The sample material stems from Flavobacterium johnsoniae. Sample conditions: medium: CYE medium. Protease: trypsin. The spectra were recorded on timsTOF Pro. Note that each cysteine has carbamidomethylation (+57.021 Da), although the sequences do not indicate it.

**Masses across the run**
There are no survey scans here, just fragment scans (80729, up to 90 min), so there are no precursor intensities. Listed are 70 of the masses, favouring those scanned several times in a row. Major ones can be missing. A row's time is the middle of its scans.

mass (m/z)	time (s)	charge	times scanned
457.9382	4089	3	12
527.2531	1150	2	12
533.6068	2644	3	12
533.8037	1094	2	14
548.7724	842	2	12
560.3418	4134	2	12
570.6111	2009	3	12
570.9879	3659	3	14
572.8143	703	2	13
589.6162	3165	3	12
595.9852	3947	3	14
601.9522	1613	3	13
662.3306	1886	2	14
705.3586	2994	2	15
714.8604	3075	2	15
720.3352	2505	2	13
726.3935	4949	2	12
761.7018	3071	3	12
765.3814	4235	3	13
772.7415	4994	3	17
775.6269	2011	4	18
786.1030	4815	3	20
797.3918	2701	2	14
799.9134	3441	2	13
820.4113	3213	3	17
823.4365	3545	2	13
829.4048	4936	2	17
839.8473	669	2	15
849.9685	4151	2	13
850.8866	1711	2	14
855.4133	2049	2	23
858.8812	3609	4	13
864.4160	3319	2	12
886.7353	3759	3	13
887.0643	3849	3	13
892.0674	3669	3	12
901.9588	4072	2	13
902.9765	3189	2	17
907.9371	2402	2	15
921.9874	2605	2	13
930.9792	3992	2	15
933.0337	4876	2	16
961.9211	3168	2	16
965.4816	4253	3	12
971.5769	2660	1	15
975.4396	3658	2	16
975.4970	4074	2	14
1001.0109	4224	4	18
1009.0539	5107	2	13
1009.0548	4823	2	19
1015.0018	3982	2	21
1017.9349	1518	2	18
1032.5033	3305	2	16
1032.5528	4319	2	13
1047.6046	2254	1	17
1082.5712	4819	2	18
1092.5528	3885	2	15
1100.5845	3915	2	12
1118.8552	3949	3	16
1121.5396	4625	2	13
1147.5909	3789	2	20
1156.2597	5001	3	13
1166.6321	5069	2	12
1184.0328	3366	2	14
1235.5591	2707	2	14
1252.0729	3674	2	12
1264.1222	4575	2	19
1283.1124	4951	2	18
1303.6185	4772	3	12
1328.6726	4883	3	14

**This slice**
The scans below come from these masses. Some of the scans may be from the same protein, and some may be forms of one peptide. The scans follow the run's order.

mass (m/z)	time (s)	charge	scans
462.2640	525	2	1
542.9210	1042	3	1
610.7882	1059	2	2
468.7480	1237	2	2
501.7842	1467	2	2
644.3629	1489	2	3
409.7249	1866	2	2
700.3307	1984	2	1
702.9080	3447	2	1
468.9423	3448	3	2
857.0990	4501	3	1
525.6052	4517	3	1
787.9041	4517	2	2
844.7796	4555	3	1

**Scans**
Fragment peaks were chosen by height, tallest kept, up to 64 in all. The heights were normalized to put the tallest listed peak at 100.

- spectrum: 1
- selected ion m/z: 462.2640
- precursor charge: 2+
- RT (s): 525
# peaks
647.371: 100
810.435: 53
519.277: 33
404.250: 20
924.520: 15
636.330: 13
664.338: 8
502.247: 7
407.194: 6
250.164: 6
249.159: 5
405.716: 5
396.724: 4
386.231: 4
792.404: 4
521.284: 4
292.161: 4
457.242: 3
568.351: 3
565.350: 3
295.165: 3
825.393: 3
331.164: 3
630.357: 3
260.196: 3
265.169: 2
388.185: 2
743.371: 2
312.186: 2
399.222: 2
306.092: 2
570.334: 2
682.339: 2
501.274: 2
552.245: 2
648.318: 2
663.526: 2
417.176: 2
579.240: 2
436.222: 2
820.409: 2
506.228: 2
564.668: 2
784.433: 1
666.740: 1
Annotation:
mz,ion
260.196,y_2
404.250,y_4
519.277,y_5
647.371,y_6
810.435,y_7
502.247,y_5-NH3
249.159,a_2
388.185,int. KDSG
407.194,int. YKD
Proposed peptide: IYKDSGIK
Assignment confidence: 99%
Source protein: Cystathionine gamma-lyase (SAMN05444388_109104, A0A1M5S338)

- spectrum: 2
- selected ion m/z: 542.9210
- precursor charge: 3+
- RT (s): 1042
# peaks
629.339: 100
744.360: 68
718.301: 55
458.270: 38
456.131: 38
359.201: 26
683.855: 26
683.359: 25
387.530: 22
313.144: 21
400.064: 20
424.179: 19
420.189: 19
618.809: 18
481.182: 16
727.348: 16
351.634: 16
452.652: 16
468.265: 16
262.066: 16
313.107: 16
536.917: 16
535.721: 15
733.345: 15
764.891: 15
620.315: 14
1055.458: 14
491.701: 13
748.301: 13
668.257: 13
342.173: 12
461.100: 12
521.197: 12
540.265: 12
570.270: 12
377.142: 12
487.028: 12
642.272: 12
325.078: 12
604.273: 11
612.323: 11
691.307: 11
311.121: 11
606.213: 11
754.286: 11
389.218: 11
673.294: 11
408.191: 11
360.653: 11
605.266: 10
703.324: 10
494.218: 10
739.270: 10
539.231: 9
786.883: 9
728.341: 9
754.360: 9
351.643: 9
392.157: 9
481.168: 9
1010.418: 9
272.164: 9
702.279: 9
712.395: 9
Annotation:
mz,ion
359.201,y_3
458.270,y_4
629.339,y_6
744.360,y_7
494.218,b_4
1055.458,b_9
342.173,y_3-NH3
727.348,y_7-NH3
604.273,b_5-H2O
605.266,b_5-NH3
718.301,b_6-H2O
536.917,prec-H2O^3+
377.142,int. NFD
Proposed peptide: YDKSQNFDGNVSPR
Assignment confidence: 90%
Source protein: TonB-dependent receptor (Fjoh_0821, A5FLQ6)

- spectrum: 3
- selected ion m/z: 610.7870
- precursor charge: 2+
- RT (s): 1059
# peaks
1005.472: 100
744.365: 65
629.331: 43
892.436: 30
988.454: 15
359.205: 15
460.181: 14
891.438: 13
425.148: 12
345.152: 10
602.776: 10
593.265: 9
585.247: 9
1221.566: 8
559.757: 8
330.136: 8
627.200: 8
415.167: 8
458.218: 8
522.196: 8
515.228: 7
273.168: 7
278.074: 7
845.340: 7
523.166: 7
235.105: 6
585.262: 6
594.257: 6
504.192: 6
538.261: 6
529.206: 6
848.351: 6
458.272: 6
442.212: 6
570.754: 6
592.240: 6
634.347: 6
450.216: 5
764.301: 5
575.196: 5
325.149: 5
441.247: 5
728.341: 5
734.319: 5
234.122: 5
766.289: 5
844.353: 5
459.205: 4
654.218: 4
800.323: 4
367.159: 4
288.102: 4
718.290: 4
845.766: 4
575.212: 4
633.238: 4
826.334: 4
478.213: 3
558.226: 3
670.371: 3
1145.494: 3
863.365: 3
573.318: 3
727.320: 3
Against scan 2, the neutral mass is about 406.18 Da lighter. The peaks in common include that scan's y_3, y_4, y_6 and y_7.
Annotation:
mz,ion
359.205,y_3
458.272,y_4
629.331,y_6
744.365,y_7
891.438,y_8
1005.472,y_9
330.136,b_3
592.240,b_5
441.247,y_4-NH3
988.454,y_9-NH3
459.205,b_4-H2O
460.181,b_4-NH3
575.212,b_5-NH3
844.353,b_8-H2O
845.340,b_8-NH3
Proposed peptide: SQNFDGNVSPR
Assignment confidence: 99%
Source protein: TonB-dependent receptor (Fjoh_0821, A5FLQ6)

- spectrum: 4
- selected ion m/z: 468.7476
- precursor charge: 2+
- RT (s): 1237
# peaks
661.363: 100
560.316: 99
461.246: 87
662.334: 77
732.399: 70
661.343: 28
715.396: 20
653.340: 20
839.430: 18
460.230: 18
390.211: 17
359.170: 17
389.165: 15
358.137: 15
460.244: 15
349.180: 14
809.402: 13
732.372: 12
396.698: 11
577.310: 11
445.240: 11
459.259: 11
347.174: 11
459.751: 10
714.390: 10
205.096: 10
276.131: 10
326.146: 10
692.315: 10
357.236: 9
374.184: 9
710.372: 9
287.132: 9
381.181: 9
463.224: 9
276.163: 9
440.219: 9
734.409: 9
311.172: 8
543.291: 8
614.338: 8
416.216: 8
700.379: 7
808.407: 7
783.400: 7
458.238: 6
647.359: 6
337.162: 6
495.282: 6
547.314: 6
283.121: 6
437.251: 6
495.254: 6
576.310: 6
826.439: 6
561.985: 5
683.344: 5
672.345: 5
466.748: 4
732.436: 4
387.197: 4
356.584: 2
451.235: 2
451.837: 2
Annotation:
mz,ion
276.163,y_2
390.211,y_3
461.246,y_4
560.316,y_5
661.363,y_6
732.399,y_7
205.096,b_2
276.131,b_3
543.291,y_5-NH3
714.390,y_7-H2O
359.170,b_4-H2O
458.238,b_5-H2O
459.751,prec-H2O^2+
460.230,prec-NH3^2+
287.132,int. ANT
Proposed peptide: GFATVANTR
Assignment confidence: 99%
Source protein: TonB-dependent receptor (Fjoh_0821, A5FLQ6)

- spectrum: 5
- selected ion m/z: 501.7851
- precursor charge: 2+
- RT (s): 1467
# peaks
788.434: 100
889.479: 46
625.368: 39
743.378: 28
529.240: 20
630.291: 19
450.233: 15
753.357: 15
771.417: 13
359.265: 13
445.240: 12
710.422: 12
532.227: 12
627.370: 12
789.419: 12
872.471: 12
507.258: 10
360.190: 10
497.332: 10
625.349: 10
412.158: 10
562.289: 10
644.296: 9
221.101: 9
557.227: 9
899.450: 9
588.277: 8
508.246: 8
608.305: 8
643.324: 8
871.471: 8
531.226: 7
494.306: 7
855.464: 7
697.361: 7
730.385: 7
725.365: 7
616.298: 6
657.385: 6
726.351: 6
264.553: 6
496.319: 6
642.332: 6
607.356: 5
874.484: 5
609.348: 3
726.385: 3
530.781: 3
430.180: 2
Annotation:
mz,ion
359.265,y_3
496.319,y_4
625.368,y_5
788.434,y_6
889.479,y_7
445.240,y_7^2+
644.296,b_5
743.378,b_6
607.356,y_5-H2O
771.417,y_6-NH3
871.471,y_7-H2O
360.190,b_3-H2O
725.365,b_6-H2O
529.240,int. YEHV
Proposed peptide: LTYEHVIK
Assignment confidence: 99%
Source protein: GldD (gldD, Q9EZL6)

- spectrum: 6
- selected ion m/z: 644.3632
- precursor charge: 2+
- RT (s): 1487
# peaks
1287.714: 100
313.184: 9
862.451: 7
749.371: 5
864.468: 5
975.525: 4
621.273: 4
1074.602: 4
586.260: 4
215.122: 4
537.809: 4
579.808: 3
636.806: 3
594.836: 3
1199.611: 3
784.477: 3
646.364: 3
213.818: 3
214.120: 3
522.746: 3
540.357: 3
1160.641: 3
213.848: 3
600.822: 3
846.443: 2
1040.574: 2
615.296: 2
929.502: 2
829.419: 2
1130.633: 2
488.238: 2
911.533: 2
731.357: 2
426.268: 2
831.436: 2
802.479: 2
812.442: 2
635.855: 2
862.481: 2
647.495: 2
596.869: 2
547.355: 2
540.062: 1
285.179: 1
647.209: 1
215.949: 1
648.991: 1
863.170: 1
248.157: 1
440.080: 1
Annotation:
mz,ion
248.157,y_2
621.273,y_5
749.371,y_6
862.451,y_7
975.525,y_8
1074.602,y_9
537.809,y_9^2+
594.836,y_10^2+
214.120,b_2
313.184,b_3
426.268,b_4
911.533,b_8
1040.574,b_9
488.238,y_4-H2O
731.357,y_6-H2O
635.855,prec-NH3^2+
1287.714,prec
Proposed peptide: VNVILKDEETK
Assignment confidence: 99%
Source protein: TonB-dependent receptor (Fjoh_0821, A5FLQ6)

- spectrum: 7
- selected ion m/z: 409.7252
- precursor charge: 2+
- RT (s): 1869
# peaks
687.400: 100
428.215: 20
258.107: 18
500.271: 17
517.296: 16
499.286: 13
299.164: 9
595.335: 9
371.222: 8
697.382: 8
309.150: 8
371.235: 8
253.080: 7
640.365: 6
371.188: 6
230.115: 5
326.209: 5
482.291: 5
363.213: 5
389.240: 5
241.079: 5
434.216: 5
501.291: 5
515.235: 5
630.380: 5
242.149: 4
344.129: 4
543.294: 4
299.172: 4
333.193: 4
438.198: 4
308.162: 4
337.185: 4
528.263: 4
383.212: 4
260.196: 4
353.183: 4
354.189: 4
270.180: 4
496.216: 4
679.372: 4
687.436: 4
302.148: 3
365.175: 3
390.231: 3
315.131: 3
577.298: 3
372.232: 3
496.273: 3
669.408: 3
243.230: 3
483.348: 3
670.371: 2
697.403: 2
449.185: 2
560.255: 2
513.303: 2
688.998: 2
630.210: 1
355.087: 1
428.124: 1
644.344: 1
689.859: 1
Annotation:
mz,ion
260.196,y_2
389.240,y_3
517.296,y_4
630.380,y_5
687.400,y_6
302.148,b_3
499.286,y_4-H2O
500.271,y_4-NH3
670.371,y_6-NH3
242.149,int. LQ
258.107,int. QE
299.172,int. GLQ
428.215,int. GLQE
Proposed peptide: MGLQEIK
Assignment confidence: 99%
Source protein: TonB-dependent receptor (Fjoh_0821, A5FLQ6)

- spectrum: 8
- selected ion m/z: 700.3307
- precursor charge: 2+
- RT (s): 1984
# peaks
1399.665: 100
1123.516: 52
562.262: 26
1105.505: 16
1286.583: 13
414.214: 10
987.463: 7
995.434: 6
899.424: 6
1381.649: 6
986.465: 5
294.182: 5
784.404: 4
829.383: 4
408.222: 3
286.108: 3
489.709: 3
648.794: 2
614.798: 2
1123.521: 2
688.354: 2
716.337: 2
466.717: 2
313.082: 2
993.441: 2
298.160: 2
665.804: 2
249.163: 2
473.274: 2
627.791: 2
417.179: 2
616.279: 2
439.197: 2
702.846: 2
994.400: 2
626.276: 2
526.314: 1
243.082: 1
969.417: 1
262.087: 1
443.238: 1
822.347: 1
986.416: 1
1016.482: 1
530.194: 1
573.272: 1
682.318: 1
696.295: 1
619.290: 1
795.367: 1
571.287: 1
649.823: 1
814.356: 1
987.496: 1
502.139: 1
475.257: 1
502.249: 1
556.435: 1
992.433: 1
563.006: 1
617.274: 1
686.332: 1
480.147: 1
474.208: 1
Annotation:
mz,ion
294.182,y_2
408.222,y_3
571.287,y_4
784.404,y_6
899.424,y_7
986.465,y_8
1123.516,y_9
562.262,y_9^2+
1286.583,y_10
414.214,b_3
616.279,b_5
829.383,b_7
992.433,b_8
969.417,y_8-NH3
1105.505,y_9-H2O
249.163,a_2
1399.665,prec
439.197,int. HSDV
Proposed peptide: LYHSDVNYNFK
Assignment confidence: 90%
Source protein: TonB-dependent receptor (Fjoh_0821, A5FLQ6)

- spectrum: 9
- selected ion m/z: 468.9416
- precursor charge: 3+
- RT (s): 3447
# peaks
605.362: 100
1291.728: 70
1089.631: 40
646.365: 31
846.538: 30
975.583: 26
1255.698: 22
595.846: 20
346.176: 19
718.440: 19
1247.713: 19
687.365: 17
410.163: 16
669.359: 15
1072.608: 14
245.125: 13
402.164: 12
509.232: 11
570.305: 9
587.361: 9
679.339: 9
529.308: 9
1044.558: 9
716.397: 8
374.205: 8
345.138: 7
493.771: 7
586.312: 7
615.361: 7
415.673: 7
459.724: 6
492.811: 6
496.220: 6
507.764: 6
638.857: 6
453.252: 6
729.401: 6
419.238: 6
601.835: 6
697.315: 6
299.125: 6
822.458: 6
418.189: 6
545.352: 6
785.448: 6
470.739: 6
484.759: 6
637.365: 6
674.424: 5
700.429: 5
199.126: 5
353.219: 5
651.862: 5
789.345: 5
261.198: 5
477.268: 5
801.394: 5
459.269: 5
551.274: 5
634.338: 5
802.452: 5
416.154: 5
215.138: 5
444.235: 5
Annotation:
mz,ion
605.362,y_5
718.440,y_6
846.538,y_7
975.583,y_8
1089.631,y_9
595.846,y_10^2+
1291.728,y_11
646.365,y_11^2+
215.138,b_2
687.365,b_6
1044.558,b_9
587.361,y_5-H2O
700.429,y_6-H2O
1072.608,y_9-NH3
637.365,y_11-H2O^2+
669.359,b_6-H2O
245.125,int. PF
345.138,int. TNE
346.176,int. PFT
Proposed peptide: LTTNEKLPFTLK
Assignment confidence: 99%
Source protein: TonB-dependent receptor (Fjoh_0821, A5FLQ6)

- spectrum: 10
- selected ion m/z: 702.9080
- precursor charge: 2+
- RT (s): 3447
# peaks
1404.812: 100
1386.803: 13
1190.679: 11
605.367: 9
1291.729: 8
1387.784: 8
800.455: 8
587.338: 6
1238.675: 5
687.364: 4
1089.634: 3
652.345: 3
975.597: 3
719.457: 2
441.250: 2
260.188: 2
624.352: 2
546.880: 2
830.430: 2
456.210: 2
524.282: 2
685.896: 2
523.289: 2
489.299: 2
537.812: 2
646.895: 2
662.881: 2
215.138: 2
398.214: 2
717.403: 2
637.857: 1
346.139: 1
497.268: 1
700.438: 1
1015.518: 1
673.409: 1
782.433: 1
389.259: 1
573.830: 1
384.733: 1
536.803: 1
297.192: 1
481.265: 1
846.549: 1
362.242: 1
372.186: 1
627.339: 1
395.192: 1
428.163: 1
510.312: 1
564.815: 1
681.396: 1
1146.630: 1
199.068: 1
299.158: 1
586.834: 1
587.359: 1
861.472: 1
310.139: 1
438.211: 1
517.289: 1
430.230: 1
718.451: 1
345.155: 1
The same neutral mass as scan 9, in a different charge state and at about the same time. Recurring here: that scan's b_2, b_6, y_5, y_6, y_7, y_8, y_9 and y_11.
Annotation:
mz,ion
605.367,y_5
718.451,y_6
846.549,y_7
975.597,y_8
1089.634,y_9
1190.679,y_10
1291.729,y_11
215.138,b_2
430.230,b_4
687.364,b_6
800.455,b_7
587.359,y_5-H2O
700.438,y_6-H2O
536.803,y_9-NH3^2+
586.834,y_10-H2O^2+
587.338,y_10-NH3^2+
637.857,y_11-NH3^2+
782.433,b_7-H2O
1404.812,prec
372.186,int. NEK
Proposed peptide: LTTNEKLPFTLK
Assignment confidence: 99%
Source protein: TonB-dependent receptor (Fjoh_0821, A5FLQ6)

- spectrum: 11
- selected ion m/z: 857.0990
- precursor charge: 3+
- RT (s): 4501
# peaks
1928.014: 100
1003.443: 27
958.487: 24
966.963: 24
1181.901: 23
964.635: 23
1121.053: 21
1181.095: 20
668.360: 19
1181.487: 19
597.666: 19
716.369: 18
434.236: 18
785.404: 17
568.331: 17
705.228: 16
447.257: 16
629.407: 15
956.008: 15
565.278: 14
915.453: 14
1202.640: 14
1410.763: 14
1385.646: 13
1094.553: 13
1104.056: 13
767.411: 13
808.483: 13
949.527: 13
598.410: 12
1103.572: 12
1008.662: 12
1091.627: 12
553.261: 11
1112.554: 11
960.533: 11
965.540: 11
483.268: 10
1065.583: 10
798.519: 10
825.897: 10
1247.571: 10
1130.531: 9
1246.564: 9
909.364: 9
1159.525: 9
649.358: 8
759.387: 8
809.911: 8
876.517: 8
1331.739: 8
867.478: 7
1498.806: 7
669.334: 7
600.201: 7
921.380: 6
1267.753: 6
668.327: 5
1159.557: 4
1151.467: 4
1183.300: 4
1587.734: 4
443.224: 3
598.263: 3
Annotation:
mz,ion
553.261,y_5
1003.443,y_9
1159.525,y_11
1246.564,y_12
1121.053,y_23^2+
785.404,y_24^3+
668.327,b_7
767.411,b_8
965.540,b_10
1410.763,b_15
1587.734,y_16-NH3
1112.554,y_23-NH3^2+
1247.571,y_12 13C
Proposed peptide: QSIPGANVVVLGSTSGVSTDFDGSFK
Assignment confidence: 90%
Source protein: TonB-dependent receptor (Fjoh_0821, A5FLQ6)

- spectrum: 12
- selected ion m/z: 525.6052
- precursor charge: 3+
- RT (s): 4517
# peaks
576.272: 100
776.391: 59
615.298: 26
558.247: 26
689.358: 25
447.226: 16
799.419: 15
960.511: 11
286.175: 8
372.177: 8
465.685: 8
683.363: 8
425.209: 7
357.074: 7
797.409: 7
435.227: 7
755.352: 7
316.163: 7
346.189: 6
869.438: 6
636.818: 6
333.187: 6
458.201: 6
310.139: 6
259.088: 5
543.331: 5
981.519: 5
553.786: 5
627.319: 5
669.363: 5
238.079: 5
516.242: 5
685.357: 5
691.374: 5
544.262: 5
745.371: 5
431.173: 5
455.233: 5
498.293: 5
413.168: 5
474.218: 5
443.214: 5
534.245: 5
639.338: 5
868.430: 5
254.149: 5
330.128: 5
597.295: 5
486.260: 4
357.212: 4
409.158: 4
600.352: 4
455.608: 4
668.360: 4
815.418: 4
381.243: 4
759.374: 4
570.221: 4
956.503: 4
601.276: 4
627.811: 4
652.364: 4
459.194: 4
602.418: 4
Annotation:
mz,ion
333.187,y_3
576.272,y_5
689.358,y_6
776.391,y_7
960.511,y_9
286.175,b_3
544.262,b_5
615.298,b_6
799.419,b_8
316.163,y_3-NH3
981.519,b_10-H2O
330.128,int. EEA
372.177,int. LEE
443.214,int. ALEE
Proposed peptide: TALEEALASIENGTR
Assignment confidence: 99%
Source protein: Cystathionine gamma-lyase (SAMN05444388_109104, A0A1M5S338)

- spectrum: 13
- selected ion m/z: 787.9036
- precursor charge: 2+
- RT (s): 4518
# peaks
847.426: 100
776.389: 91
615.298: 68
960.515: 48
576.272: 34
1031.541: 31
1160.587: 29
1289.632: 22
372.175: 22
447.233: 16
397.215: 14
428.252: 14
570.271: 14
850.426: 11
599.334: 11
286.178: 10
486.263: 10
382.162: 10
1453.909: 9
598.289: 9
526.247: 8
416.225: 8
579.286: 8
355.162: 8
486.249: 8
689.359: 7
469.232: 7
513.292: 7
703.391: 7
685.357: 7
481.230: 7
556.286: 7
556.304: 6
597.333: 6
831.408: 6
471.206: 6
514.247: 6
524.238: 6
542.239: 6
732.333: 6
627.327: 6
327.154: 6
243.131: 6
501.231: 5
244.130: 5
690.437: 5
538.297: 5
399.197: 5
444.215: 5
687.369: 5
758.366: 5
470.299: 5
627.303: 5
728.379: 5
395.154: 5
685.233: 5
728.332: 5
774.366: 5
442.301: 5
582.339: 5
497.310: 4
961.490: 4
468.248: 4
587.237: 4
The same neutral mass as scan 12, at another charge and at about the same time. Shared peaks include that scan's b_3, b_6, y_5, y_6, y_7 and y_9.
Annotation:
mz,ion
447.233,y_4
576.272,y_5
689.359,y_6
776.389,y_7
847.426,y_8
960.515,y_9
1031.541,y_10
1160.587,y_11
1289.632,y_12
286.178,b_3
615.298,b_6
728.379,b_7
758.366,y_7-H2O
397.215,b_4-H2O
526.247,b_5-H2O
372.175,int. LEE
Proposed peptide: TALEEALASIENGTR
Assignment confidence: 99%
Source protein: Cystathionine gamma-lyase (SAMN05444388_109104, A0A1M5S338)

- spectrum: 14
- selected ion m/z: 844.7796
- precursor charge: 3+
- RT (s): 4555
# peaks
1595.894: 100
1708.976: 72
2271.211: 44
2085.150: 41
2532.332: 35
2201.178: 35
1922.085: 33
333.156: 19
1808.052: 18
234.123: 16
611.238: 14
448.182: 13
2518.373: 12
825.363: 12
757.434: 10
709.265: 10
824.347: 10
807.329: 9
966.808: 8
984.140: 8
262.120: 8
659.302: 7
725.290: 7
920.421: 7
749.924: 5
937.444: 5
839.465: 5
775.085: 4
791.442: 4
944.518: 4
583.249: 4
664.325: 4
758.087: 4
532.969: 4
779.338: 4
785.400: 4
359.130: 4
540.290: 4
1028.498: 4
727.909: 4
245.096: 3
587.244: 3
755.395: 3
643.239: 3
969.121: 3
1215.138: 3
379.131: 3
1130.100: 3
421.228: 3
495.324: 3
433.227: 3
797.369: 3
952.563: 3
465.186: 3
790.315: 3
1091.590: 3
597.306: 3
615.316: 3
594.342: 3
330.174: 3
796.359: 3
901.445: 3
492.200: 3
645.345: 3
Annotation:
mz,ion
839.465,y_8
952.563,y_9
749.924,y_14^2+
1595.894,y_15
1708.976,y_16
1808.052,y_17
1922.085,y_18
2085.150,y_19
2271.211,y_21
262.120,b_2
333.156,b_3
448.182,b_4
725.290,b_6
937.444,b_8
597.306,y_6-NH3
1091.590,y_20-H2O^2+
245.096,b_2-NH3
807.329,b_7-NH3
920.421,b_8-NH3
234.123,a_2
2532.332,prec
Proposed peptide: NFADYNVLPAQISFIPKPTGSPR
Assignment confidence: 90%
Source protein: TonB-dependent receptor (Fjoh_0821, A5FLQ6)

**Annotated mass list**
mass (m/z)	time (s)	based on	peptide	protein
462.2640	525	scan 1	IYKDSGIK	Cystathionine gamma-lyase (A0A1M5S338)
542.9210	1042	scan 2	YDKSQNFDGNVSPR	TonB-dependent receptor (A5FLQ6)
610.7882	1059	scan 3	SQNFDGNVSPR	TonB-dependent receptor (A5FLQ6)
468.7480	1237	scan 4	GFATVANTR	TonB-dependent receptor (A5FLQ6)
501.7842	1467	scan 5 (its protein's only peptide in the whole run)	LTYEHVIK	gldD (rests on one peptide)
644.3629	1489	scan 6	VNVILKDEETK	TonB-dependent receptor (A5FLQ6)
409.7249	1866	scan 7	MGLQEIK	TonB-dependent receptor (A5FLQ6)
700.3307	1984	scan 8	LYHSDVNYNFK	TonB-dependent receptor (A5FLQ6)
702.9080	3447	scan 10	LTTNEKLPFTLK	TonB-dependent receptor (A5FLQ6)
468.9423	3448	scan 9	LTTNEKLPFTLK	TonB-dependent receptor (A5FLQ6)
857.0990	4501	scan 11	QSIPGANVVVLGSTSGVSTDFDGSFK	TonB-dependent receptor (A5FLQ6)
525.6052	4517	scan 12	TALEEALASIENGTR	Cystathionine gamma-lyase (A0A1M5S338)
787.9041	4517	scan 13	TALEEALASIENGTR	Cystathionine gamma-lyase (A0A1M5S338)
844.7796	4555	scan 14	NFADYNVLPAQISFIPKPTGSPR	TonB-dependent receptor (A5FLQ6)

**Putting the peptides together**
- Scans 1, 12 and 13: 2 peptides of Cystathionine gamma-lyase (SAMN05444388_109104, A0A1M5S338). These scans cover residues 54-68 and 109-116 of its 380 residues.
- Scans 2, 3, 4, 6, 7, 8, 9, 10, 11 and 14: 9 peptides of TonB-dependent receptor (Fjoh_0821, A5FLQ6). These scans cover residues 31-68, 88-98, 123-129, 162-170, 460-482, 515-525 and 586-599 of its 929 residues.